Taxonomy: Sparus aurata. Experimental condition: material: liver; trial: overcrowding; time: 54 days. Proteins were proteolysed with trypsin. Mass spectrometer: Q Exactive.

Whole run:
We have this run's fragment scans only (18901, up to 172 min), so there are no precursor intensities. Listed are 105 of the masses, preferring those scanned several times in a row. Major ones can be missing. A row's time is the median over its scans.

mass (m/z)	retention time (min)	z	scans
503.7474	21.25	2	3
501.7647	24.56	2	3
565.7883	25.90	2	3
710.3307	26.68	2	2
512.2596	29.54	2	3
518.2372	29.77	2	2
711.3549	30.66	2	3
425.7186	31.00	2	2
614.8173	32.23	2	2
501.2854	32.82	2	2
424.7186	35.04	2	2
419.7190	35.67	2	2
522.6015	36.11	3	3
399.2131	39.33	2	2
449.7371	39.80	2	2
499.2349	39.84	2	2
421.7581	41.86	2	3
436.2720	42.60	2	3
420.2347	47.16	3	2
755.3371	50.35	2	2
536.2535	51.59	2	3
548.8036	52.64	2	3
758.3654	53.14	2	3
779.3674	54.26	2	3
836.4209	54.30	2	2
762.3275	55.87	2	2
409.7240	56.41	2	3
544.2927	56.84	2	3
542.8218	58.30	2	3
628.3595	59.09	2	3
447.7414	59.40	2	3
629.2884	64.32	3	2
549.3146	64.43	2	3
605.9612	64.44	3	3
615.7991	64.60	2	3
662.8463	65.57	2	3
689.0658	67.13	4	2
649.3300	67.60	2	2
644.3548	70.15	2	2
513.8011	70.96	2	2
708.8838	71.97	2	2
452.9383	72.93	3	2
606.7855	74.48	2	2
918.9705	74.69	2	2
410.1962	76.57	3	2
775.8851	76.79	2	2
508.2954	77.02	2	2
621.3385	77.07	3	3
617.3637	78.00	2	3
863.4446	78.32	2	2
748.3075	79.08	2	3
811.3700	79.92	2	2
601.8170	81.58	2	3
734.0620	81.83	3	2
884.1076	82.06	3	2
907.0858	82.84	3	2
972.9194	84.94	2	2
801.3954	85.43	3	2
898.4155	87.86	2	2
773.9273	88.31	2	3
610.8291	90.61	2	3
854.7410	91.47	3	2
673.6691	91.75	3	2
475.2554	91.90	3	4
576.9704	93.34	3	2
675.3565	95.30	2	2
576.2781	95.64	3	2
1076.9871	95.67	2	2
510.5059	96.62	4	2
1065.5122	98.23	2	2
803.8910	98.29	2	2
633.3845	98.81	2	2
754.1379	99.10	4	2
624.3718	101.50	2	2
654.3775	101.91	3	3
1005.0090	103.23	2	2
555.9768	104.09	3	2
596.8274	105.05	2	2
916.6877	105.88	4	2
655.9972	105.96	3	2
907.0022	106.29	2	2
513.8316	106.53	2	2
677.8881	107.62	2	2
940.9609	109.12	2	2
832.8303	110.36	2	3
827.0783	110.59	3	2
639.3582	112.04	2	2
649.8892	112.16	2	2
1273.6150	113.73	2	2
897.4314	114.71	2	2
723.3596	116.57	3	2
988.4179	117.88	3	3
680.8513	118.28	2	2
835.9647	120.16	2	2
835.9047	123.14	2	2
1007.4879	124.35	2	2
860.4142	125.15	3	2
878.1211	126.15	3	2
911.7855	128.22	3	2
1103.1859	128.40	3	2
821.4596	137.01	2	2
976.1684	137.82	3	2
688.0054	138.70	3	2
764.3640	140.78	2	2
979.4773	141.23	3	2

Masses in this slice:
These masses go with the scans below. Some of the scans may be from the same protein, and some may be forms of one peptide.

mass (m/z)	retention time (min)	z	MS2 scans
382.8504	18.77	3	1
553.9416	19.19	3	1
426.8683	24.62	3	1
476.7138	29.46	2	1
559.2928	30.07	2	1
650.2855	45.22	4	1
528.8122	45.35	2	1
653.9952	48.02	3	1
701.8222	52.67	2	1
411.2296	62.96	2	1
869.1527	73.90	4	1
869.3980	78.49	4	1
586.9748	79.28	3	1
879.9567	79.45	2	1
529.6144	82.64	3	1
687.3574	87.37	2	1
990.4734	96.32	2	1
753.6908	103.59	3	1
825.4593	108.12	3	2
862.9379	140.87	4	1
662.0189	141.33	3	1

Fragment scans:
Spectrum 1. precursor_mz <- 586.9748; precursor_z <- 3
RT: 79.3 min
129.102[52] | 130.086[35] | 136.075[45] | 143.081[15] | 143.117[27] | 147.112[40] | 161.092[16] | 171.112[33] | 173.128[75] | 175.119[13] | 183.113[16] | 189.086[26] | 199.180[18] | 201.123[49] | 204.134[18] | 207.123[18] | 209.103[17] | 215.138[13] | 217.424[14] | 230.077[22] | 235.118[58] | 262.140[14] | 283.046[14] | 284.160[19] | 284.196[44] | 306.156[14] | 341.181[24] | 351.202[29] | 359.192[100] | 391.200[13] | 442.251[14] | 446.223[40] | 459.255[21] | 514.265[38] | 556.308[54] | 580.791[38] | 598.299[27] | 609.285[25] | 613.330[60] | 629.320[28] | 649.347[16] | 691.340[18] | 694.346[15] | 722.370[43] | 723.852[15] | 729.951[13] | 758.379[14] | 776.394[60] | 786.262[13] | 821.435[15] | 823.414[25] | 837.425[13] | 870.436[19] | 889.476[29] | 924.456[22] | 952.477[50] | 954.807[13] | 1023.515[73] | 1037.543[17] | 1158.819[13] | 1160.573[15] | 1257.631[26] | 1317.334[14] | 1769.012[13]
Peptide call: ISLTSPHAMVIYSPDK
Match probability: 99%
Protein: Soluble scavenger receptor cysteine-rich domain-containing protein SSC5D (LOC115573554, A0A671VY82)
Peak labels: y1 +K (147.112); y2 +D (262.140); y3 +P (359.192); y4 +S (446.223); y5 +Y (609.285); y6 +I (722.370); y7 +V (821.435); y8 +M (952.477); y9 +A (1023.515); y10 +H (1160.573); y10^2 (580.791); y11 +P (1257.631); y11^2 (629.320); y15^2 (823.414); b2 +IS (201.123); b10 (1037.543); y1-H2O (129.102); y1-NH3 (130.086); y3-H2O (341.181); b2-H2O (183.113); a2 (173.128); int(TS-CO) (161.092); int(TS) (189.086); int(PH-CO) (207.123); int(HA) (209.103); int(LT) (215.138); int(PH) (235.118); int(PHA) (306.156); int(PHAMVI) (649.347); Imm-Y (136.075)

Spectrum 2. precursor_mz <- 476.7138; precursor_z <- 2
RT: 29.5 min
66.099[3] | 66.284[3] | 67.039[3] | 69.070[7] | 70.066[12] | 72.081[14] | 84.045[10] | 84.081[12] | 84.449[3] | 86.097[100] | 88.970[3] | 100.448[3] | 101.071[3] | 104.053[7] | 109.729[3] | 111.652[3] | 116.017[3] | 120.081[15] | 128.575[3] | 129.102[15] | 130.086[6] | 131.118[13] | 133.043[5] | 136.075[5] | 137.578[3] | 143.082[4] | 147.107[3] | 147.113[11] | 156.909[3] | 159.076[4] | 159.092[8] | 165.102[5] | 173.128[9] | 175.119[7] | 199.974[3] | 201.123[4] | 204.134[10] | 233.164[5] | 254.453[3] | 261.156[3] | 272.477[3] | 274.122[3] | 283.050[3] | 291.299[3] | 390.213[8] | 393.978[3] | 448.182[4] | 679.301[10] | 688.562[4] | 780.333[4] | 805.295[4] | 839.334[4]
Peptide call: IC[+57.0215]SSDWGK
Match probability: 99%
Protein: Soluble scavenger receptor cysteine-rich domain-containing protein SSC5D (LOC115573554, A0A671VY82)
Peak labels: y1 +K (147.113); y2 +G (204.134); y3 +W (390.213); y6 +SSD (679.301); y7 +C[+57.0215] (839.334); b2 +IC[+57.0215] (274.122); b4 +SS (448.182); y1-H2O (129.102); y1-NH3 (130.086); Imm-K-NH3 (84.081); Imm-L/I (86.097); Imm-C(cam) (133.043); Imm-W (159.092)

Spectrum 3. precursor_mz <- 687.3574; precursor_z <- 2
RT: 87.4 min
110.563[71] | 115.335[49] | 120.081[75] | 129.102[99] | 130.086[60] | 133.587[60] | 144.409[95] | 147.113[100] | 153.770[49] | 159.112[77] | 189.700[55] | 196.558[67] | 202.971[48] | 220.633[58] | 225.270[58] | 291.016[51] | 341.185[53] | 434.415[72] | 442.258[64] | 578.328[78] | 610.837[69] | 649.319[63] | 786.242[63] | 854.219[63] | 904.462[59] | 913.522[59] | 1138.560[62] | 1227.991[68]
Peptide call: not identified

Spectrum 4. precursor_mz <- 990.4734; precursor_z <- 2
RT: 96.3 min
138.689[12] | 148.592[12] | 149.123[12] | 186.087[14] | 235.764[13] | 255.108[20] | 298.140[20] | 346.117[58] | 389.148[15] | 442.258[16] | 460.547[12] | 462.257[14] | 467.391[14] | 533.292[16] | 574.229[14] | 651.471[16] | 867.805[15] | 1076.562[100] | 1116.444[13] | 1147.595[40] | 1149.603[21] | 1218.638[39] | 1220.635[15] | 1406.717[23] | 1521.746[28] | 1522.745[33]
Peptide call: ANC[+57.0215]IDSTAAPEAVFASEVK
Match probability: 99%
Protein: rRNA 2'-O-methyltransferase fibrillarin (FBL, A0A671TUD9)
Peak labels: y4 (462.257); y5 +A (533.292); y10 (1076.562); y11 +A (1147.595); y12 +A (1218.638); y14 +ST (1406.717); y15 +D (1521.746); b2 +AN (186.087); b3 +C[+57.0215] (346.117); b5 +ID (574.229); int(APE) (298.140); int(C[+57.0215]ID) (389.148); y15 M+1 (1522.745)

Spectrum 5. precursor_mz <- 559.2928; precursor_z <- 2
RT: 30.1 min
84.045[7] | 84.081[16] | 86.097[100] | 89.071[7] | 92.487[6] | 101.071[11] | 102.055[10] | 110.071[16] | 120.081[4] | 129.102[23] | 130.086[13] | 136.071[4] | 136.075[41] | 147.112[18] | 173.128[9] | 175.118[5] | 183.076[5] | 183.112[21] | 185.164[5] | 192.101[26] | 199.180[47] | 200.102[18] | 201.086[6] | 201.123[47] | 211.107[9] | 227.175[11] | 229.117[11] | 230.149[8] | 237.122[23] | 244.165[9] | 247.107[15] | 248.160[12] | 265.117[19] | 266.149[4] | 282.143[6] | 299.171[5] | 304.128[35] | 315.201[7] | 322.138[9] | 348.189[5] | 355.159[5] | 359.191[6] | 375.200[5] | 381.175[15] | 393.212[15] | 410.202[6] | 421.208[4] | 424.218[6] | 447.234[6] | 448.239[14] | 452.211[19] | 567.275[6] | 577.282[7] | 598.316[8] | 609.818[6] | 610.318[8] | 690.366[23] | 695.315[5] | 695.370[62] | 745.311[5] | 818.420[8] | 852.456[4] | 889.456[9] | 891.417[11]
Peptide call: EVAQLEAETK
Match probability: 99%
Protein: NADH dehydrogenase [ubiquinone] 1 beta subcomplex subunit 9 (NDUFB9, A0A0F6MX47)
Peak labels: y1 +K (147.112); y2 +T (248.160); y4 +AE (448.239); y5 +E (577.282); y6 +L (690.366); y7 +Q (818.420); y8 +A (889.456); b2 +EV (229.117); y1-H2O (129.102); y1-NH3 (130.086); y2-H2O (230.149); y3-H2O (359.191); b2-H2O (211.107); b3-H2O (282.143); b4-H2O (410.202); a1 (102.055); a2 (201.123); int(VAQ) (299.171); Imm-E-H2O (84.045); Imm-K-NH3 (84.081); Imm-L/I (86.097); Imm-Q (101.071)

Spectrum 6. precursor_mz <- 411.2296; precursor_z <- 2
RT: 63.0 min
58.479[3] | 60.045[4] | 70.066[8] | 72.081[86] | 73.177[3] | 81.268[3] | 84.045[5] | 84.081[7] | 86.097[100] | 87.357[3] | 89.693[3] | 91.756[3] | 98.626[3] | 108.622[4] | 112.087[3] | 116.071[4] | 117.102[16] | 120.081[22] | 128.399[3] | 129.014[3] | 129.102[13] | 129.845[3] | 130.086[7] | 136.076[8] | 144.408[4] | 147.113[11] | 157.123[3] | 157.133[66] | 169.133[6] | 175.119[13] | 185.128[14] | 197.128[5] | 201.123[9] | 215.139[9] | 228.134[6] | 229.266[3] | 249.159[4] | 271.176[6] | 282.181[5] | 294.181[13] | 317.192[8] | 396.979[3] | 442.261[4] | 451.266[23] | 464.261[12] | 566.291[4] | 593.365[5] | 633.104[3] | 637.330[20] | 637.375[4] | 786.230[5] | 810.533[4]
Peptide call: AIADYLR
Match probability: 60%
Protein: Lissencephaly-1 homolog (pafah1b1, A0A671X6F5), if the peptide is right
Peak labels: y1 +R (175.119); y3 +YL (451.266); y4 +D (566.291); y5 +A (637.330); b2 +AI (185.128); y2-NH3 (271.176); a2 (157.133); Imm-L/I (86.097); Imm-R-NH3 (112.087); Imm-Y (136.076)

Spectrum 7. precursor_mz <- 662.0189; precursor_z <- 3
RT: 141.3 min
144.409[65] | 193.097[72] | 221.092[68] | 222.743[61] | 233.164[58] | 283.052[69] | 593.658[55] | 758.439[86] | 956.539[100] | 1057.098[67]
Peptide call: GYIFLEYAAPTQALEAVK
Match probability: 60%
Protein: Eukaryotic translation initiation factor 3 subunit B (EIF3B, A0A671UYD8), if the peptide is right
Peak labels: y7 (758.439); y9 +PT (956.539); b2 +GY (221.092); a2 (193.097)

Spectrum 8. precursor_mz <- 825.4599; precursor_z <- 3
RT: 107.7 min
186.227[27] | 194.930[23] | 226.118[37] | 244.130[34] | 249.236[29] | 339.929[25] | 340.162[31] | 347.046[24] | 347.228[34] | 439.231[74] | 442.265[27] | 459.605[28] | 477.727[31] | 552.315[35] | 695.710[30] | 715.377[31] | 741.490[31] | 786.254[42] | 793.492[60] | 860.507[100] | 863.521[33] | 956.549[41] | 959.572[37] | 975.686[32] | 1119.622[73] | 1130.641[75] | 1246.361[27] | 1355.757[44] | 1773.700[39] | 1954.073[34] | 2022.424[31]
Peptide call: KLPNQVIYYPQGNVAELSITVK
Match probability: 90%
Protein: a variant or close relative of Soluble scavenger receptor cysteine-rich domain-containing protein SSC5D (LOC115573554, A0A671VY82)
Peak labels: y3 +TVK (347.228); y8 (860.507); y9 +V (959.572); y11 +GN (1130.641); y13 +PQ (1355.757); b7 (793.492); b8 +Y (956.549); b9 +Y (1119.622); int(PNQ) (340.162); int(PNQV) (439.231); int(PNQVI) (552.315); int(PNQVIY) (715.377)

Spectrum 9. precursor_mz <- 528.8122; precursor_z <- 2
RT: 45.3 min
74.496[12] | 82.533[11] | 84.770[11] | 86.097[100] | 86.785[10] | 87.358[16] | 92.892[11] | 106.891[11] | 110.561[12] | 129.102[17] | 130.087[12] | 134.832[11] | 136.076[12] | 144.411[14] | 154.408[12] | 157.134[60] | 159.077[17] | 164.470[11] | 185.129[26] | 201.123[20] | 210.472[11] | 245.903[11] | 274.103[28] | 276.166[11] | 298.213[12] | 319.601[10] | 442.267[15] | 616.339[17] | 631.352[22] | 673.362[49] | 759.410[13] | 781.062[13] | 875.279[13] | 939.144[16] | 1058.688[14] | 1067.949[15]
Peptide call: AILQNIQTR
Match probability: 98%
Protein: Importin 7 (IPO7, A0A671WA35)
Peak labels: y2 +TR (276.166); y5 +NIQ (631.352); y6 +Q (759.410); b2 +AI (185.129); b3 +L (298.213); a2 (157.134); Imm-L/I (86.097)

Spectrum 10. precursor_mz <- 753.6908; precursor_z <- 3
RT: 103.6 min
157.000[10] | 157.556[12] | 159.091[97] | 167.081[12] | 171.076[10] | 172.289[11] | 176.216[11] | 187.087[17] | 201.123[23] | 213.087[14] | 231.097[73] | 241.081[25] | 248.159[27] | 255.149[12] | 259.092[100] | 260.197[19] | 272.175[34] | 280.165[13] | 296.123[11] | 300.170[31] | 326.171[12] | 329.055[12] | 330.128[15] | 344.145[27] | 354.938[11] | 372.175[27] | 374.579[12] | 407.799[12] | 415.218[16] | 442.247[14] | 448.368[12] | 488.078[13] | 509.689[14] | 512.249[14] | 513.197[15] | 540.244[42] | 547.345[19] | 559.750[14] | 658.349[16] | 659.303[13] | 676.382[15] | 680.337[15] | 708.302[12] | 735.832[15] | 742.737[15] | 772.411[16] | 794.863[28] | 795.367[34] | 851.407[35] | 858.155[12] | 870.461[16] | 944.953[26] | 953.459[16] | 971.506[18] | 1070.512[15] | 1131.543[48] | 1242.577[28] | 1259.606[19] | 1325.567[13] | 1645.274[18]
Peptide call: EEIWLDDVQC[+57.0215]TGHESSLLK
Match probability: 99%
Protein: Soluble scavenger receptor cysteine-rich domain-containing protein SSC5D (LOC115573554, A0A671VY82)
Peak labels: y2 +LK (260.197); y5 +SSL (547.345); y6 +E (676.382); y8 +GH (870.461); y9 +T (971.506); y10 +C[+57.0215] (1131.543); y11 +Q (1259.606); y14^2 +DDV (794.863); y15^2 +L (851.407); b2 +EE (259.092); b3 +I (372.175); y11-NH3 (1242.577); b2-H2O (241.081); b4-H2O (540.244); a2 (231.097); int(SL) (201.123); int(IW-CO) (272.175); int(IW) (300.170); int(DDV) (330.128); int(LDD) (344.145); Imm-W (159.091); y14^2 M+1 (795.367)

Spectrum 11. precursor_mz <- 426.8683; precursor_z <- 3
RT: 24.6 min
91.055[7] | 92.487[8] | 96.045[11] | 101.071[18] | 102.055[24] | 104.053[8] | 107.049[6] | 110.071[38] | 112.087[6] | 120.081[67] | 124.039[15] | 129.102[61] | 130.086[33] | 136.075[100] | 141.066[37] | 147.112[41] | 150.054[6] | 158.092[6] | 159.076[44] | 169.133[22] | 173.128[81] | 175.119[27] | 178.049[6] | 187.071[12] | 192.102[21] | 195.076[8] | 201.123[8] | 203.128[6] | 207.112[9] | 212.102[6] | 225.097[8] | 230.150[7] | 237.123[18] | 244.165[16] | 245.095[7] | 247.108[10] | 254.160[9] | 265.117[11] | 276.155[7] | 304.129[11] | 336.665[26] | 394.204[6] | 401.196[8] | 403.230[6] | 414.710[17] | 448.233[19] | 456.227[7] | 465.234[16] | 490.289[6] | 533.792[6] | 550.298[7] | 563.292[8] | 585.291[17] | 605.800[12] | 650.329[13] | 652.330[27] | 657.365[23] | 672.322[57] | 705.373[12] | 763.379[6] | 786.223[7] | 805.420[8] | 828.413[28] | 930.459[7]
Peptide call: GEYTGVSHC[+57.0215]LR
Match probability: 99%
Protein: Mitochondrial dicarboxylate carrier (SLC25A10, A0A671YT61)
Peak labels: y1 +R (175.119); y3 +C[+57.0215]L (448.233); y4 +H (585.291); y5 +S (672.322); y5^2 (336.665); y7 +GV (828.413); y7^2 (414.710); y8^2 +T (465.234); b2 +GE (187.071); y1-NH3 (158.092); y8-H2O^2 (456.227); a2 (159.076); Imm-E (102.055); Imm-H (110.071); Imm-R-NH3 (112.087); Imm-Y (136.075)

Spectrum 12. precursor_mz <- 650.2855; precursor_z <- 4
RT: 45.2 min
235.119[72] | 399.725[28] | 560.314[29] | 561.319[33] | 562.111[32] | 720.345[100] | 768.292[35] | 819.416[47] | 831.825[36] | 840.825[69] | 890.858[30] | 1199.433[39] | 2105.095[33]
Peptide call: HPTFGENNC[+57.0215]GHGEDAGVVC[+57.0215]SANIR
Match probability: 60%
Protein: a variant or close relative of Soluble scavenger receptor cysteine-rich domain-containing protein SSC5D (LOC115573554, A0A671VY82), if the peptide is right
Peak labels: y5 (560.314); y6 +C[+57.0215] (720.345); y7 +V (819.416); b2 +HP (235.119); b16^2 (840.825); b16-H2O^2 (831.825)

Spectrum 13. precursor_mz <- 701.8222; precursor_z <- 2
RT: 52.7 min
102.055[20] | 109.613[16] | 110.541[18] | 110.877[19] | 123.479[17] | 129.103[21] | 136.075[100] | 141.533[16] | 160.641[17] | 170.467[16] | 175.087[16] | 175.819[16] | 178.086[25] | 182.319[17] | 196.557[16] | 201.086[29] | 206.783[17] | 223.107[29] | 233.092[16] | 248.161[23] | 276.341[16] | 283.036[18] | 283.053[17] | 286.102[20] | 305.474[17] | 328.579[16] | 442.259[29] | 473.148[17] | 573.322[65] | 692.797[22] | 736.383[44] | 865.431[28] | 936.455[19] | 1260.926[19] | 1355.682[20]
Peptide call: YSSEAEYPDLTK
Match probability: 90%
Protein: creatine kinase (CKB, A0A671XBG1)
Peak labels: y2 +TK (248.161); y5 +PDL (573.322); y6 +Y (736.383); y7 +E (865.431); y8 +A (936.455); y1-H2O (129.103); b2-H2O (233.092); a2 (223.107); Imm-E (102.055); Imm-Y (136.075)

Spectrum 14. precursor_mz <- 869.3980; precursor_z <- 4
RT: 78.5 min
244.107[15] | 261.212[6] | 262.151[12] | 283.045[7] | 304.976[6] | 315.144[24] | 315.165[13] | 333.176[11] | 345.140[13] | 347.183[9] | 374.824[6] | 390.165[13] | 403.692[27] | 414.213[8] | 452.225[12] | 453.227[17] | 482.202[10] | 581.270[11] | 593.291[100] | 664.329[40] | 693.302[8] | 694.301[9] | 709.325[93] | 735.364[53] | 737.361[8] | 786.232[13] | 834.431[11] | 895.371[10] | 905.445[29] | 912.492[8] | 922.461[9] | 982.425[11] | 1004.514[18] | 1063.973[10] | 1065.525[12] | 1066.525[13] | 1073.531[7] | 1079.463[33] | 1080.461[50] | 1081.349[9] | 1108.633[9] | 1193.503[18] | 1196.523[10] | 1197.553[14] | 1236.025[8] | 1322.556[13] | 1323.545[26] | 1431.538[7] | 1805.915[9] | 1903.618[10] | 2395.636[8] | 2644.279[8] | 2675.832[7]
Peptide call: NIHSEQPVVSQEYTDN[+0.9840]GHEIMGSSVAAPYEGK
Match probability: 55%
Protein: Paraoxonase (LOC115567495, A0A671TVX3), if the peptide is right
Peak labels: y3 +EGK (333.176); y5 +PY (593.291); y6 +A (664.329); y7 +A (735.364); y8 +V (834.431); y11 +GSS (1065.525); y20^2 (1063.973); y23^2 +SQE (1236.025); b4 (452.225); b5 +E (581.270); b6 +Q (709.325); b7^2 +P (403.692); b8 +V (905.445); b8^2 (453.227); b9 +V (1004.514); y3-H2O (315.165); b3-H2O (347.183); b10-H2O (1073.531); b21-H2O^2 (1196.523); int(SEQ) (345.140); int(PYE) (390.165); y11 M+1 (1066.525)

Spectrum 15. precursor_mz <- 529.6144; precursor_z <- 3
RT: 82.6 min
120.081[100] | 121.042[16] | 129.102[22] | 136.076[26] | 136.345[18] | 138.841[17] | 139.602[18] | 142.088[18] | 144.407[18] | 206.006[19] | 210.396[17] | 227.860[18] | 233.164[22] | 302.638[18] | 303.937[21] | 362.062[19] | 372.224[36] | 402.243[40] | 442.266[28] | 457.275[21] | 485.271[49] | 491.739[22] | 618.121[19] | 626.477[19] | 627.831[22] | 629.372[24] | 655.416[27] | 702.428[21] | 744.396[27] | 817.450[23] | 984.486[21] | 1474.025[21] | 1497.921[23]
Peptide call: KGEGLPNFDNINIR
Match probability: 90%
Protein: DnaJ homolog subfamily B member 11 (DNAJB11, A0A671YFW7)
Peak labels: y3 +NIR (402.243); y5 +NI (629.372); y6 +D (744.396); b5 (485.271); y11-H2O^2 (627.831); a5 (457.275); Imm-F (120.081)

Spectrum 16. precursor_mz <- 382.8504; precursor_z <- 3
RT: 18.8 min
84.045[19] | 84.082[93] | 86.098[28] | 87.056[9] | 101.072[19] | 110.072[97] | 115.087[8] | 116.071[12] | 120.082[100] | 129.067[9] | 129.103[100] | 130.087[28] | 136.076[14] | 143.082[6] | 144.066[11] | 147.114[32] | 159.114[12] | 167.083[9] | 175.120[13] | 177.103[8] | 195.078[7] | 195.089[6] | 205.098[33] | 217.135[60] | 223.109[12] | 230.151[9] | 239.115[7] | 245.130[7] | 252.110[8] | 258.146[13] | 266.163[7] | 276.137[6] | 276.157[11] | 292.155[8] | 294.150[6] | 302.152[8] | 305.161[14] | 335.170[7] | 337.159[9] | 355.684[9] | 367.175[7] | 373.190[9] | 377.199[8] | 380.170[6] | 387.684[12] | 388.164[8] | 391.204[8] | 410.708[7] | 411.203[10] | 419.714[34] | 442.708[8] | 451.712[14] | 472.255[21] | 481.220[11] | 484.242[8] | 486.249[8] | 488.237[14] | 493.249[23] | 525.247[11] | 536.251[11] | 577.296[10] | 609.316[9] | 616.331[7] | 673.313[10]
Peptide call: PFGATHNQM[+15.9949]K
Match probability: 99%
Protein: creatine kinase (CKB, A0A671XBG1)
Peak labels: y1 +K (147.114); y2 +M[+15.9949] (294.150); y4 +NQ (536.251); y5 +H (673.313); y5^2 (337.159); y6^2 +T (387.684); y8^2 +GA (451.712); y9^2 +F (525.247); b2 +PF (245.130); b3 +G (302.152); b4 +A (373.190); y1-H2O (129.103); y1-NH3 (130.087); y2-CH4SO (230.151); y2-H2O (276.137); y4-CH4SO (472.255); y5-CH4SO (609.316); y5-CH4SO^2 (305.161); y6-CH4SO^2 (355.684); y8-CH4SO^2 (419.714); y8-H2O^2 (442.708); y9-CH4SO^2 (493.249); a2 (217.135); int(GATH) (367.175); int(HNQ) (380.170); int(THNQ) (481.220); Imm-Q-NH3 (84.045); Imm-K-NH3 (84.082); Imm-N (87.056); Imm-Q (101.072); Imm-H (110.072); Imm-F (120.082)

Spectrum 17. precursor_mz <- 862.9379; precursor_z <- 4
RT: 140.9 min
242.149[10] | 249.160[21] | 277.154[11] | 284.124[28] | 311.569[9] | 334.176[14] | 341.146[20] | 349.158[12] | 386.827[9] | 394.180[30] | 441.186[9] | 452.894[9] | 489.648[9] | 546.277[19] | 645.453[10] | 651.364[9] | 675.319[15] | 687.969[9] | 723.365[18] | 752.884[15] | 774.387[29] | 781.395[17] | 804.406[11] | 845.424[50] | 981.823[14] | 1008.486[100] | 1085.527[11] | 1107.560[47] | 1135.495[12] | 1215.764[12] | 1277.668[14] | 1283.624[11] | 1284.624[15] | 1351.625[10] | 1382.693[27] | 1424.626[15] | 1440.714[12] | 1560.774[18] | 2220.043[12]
Peptide call: VMYLGAASGTTVSHVSDIVGPEGLVYAVEFSHR
Match probability: 90%
Protein: rRNA 2'-O-methyltransferase fibrillarin (FBL, A0A671TUD9)
Peak labels: y4 (546.277); y5 +E (675.319); y6 +V (774.387); y7 +A (845.424); y8 +Y (1008.486); y9 +V (1107.560); y11 +GL (1277.668); y14 +GPE (1560.774); b3 +VMY (394.180); b16^2 (781.395); int(LGA) (242.149); int(YL-CO) (249.160); int(YL) (277.154); int(GPE) (284.124); int(YLG) (334.176); int(GPEG) (341.146)

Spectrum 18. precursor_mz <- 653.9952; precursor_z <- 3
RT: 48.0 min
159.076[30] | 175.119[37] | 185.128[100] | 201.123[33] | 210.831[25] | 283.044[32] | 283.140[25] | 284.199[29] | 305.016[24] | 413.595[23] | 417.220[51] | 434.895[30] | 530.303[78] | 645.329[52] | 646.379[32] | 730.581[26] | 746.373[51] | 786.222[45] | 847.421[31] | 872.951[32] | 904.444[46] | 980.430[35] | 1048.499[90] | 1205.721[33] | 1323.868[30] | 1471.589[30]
Peptide call: LAVTGSPAGSAGSGTTDLNQR
Match probability: 99%
Protein: Glutaredoxin 3 (GLRX3, A0A671W679)
Peak labels: y1 +R (175.119); y3 +NQ (417.220); y4 +L (530.303); y5 +D (645.329); y6 +T (746.373); y7 +T (847.421); y8 +G (904.444); y10 +GS (1048.499); b2 +LA (185.128); b3 +V (284.199); int(TG) (159.076); int(VT) (201.123)

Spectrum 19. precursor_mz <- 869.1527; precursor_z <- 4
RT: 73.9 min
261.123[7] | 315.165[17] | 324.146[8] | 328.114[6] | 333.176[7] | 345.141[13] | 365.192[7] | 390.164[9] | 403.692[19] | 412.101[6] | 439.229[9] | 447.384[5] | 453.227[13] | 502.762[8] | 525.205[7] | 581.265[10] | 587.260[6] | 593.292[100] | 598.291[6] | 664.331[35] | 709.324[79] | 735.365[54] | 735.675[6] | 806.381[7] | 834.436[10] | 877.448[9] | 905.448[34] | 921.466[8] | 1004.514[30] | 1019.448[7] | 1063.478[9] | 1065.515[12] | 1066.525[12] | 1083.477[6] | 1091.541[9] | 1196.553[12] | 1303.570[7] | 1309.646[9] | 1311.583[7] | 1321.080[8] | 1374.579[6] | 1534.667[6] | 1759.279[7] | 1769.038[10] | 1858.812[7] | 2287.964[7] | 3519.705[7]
Peptide call: NIHSEQPVVSQEYTDNGHEIMGSSVAAPYEGK
Match probability: 99%
Protein: Paraoxonase (LOC115567495, A0A671TVX3)
Peak labels: y3 +EGK (333.176); y5 +PY (593.292); y6 +A (664.331); y7 +A (735.365); y8 +V (834.436); y9 +S (921.466); y11 +GS (1065.515); y12 +M (1196.553); y13 +I (1309.646); y20^2 (1063.478); b3 +NIH (365.192); b5 +SE (581.265); b6 +Q (709.324); b7 +P (806.381); b7^2 (403.692); b8 +V (905.448); b8^2 (453.227); b9 +V (1004.514); b9^2 (502.762); b10 +S (1091.541); y3-H2O (315.165); b24-H2O^2 (1311.583); a8 (877.448); int(PY) (261.123); int(SEQ) (345.141); int(PYE) (390.164); y11 M+1 (1066.525)

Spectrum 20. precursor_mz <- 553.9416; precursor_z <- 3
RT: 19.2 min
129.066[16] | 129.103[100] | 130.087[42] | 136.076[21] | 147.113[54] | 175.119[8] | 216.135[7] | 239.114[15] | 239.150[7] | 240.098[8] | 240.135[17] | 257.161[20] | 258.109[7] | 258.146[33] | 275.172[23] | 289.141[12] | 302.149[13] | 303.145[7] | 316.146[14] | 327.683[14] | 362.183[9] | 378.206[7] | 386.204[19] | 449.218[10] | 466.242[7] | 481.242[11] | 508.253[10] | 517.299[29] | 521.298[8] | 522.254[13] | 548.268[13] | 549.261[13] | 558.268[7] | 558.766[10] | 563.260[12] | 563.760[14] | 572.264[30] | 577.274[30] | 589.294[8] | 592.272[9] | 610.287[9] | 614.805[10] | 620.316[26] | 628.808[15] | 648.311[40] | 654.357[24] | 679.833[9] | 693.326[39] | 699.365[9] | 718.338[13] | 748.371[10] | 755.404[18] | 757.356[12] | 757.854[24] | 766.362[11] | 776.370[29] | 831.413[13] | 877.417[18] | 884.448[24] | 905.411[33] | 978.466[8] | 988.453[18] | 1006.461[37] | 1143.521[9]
Peptide call: YREQAQETHLEQK
Match probability: 99%
Protein: Eukaryotic translation initiation factor 3 subunit B (EIF3B, A0A671UYD8)
Peak labels: y1 +K (147.113); y2 +Q (275.172); y4 +LE (517.299); y5 +H (654.357); y5^2 (327.683); y6 +T (755.404); y6^2 (378.206); y7 +E (884.448); b3 +YRE (449.218); b4 +Q (577.274); b4^2 (289.141); b5 +A (648.311); b6 +Q (776.370); b7 +E (905.411); b8 +T (1006.461); b9 +H (1143.521); b9^2 (572.264); b10^2 +L (628.808); b11^2 +E (693.326); b12^2 +Q (757.356); y1-H2O (129.103); y1-NH3 (130.087); y2-H2O (257.161); y2-NH3 (258.146); y3-H2O (386.204); b2-NH3 (303.145); b5-NH3^2 (316.146); b8-H2O (988.453); b9-H2O^2 (563.260); a5 (620.316); a6 (748.371); a7 (877.417); a8 (978.466); precursor-NH3^3 (548.268); int(TH) (239.114); int(EQ-H2O) (240.098); int(EQ) (258.109); int(ETHL) (481.242); int(HLEQ) (508.253); Imm-Y (136.076); b9-H2O^2 M+1 (563.760)

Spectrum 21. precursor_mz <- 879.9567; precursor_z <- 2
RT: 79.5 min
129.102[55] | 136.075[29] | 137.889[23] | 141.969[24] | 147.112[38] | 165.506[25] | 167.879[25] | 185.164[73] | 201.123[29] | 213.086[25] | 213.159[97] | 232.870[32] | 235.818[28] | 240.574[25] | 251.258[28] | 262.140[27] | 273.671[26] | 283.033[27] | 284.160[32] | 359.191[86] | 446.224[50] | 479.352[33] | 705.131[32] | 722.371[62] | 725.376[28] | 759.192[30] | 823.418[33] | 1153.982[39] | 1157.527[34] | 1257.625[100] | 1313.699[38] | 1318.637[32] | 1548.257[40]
Same neutral mass as scan 1, in a different charge state and at about the same time. The peaks in common include that scan's b2, y1, y2, y3, y4, y6, y11 and y15^2.
Peptide call: ISLTSPHAMVIYSPDK
Match probability: 98%
Protein: Soluble scavenger receptor cysteine-rich domain-containing protein SSC5D (LOC115573554, A0A671VY82)
Peak labels: y1 +K (147.112); y2 +D (262.140); y3 +P (359.191); y4 +S (446.224); y6 +IY (722.371); y11 (1257.625); y15^2 (823.418); b2 +IS (201.123); b12 (1313.699); y1-H2O (129.102); Imm-Y (136.075)

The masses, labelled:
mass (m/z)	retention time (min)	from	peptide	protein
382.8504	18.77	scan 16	PFGATHNQM[+15.9949]K	CKB
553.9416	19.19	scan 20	YREQAQETHLEQK	EIF3B
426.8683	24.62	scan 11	GEYTGVSHC[+57.0215]LR	SLC25A10
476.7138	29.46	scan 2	IC[+57.0215]SSDWGK	Soluble scavenger receptor cysteine-rich domain-containing protein SSC5D (A0A671VY82)
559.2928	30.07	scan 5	EVAQLEAETK	NDUFB9
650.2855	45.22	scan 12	HPTFGENNC[+57.0215]GHGEDAGVVC[+57.0215]SANIR (uncertain)	a variant or close relative of Soluble scavenger receptor cysteine-rich domain-containing protein SSC5D (A0A671VY82), if the peptide is right
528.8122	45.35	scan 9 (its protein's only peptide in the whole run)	AILQNIQTR	IPO7 (rests on one peptide)
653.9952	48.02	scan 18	LAVTGSPAGSAGSGTTDLNQR	GLRX3
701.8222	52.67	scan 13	YSSEAEYPDLTK	CKB
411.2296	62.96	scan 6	AIADYLR (uncertain)	pafah1b1, if the peptide is right
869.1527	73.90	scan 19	NIHSEQPVVSQEYTDNGHEIMGSSVAAPYEGK	Paraoxonase (A0A671TVX3)
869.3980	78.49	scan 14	NIHSEQPVVSQEYTDN[+0.9840]GHEIMGSSVAAPYEGK (uncertain)	Paraoxonase (A0A671TVX3), if the peptide is right
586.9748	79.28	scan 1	ISLTSPHAMVIYSPDK	Soluble scavenger receptor cysteine-rich domain-containing protein SSC5D (A0A671VY82)
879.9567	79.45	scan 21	ISLTSPHAMVIYSPDK	Soluble scavenger receptor cysteine-rich domain-containing protein SSC5D (A0A671VY82)
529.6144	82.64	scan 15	KGEGLPNFDNINIR	DNAJB11
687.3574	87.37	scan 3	no label	-
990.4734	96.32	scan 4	ANC[+57.0215]IDSTAAPEAVFASEVK	FBL
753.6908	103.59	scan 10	EEIWLDDVQC[+57.0215]TGHESSLLK	Soluble scavenger receptor cysteine-rich domain-containing protein SSC5D (A0A671VY82)
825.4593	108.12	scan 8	KLPNQVIYYPQGNVAELSITVK	a variant or close relative of Soluble scavenger receptor cysteine-rich domain-containing protein SSC5D (A0A671VY82)
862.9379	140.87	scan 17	VMYLGAASGTTVSHVSDIVGPEGLVYAVEFSHR	FBL
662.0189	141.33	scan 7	GYIFLEYAAPTQALEAVK (uncertain)	EIF3B, if the peptide is right

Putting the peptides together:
- Scans 1, 2, 8, 10 and 21: 4 peptides of Soluble scavenger receptor cysteine-rich domain-containing protein SSC5D (LOC115573554, A0A671VY82) or of its close relatives. Scan 12 may belong here too.
- Scans 4 and 17: 2 peptides of rRNA 2'-O-methyltransferase fibrillarin (FBL, A0A671TUD9). These scans cover residues 159-191 and 262-280 of its 317 residues.
- Scans 13 and 16: 2 peptides of creatine kinase (CKB, A0A671XBG1). These scans cover residues 2-11 and 14-25 of its 381 residues.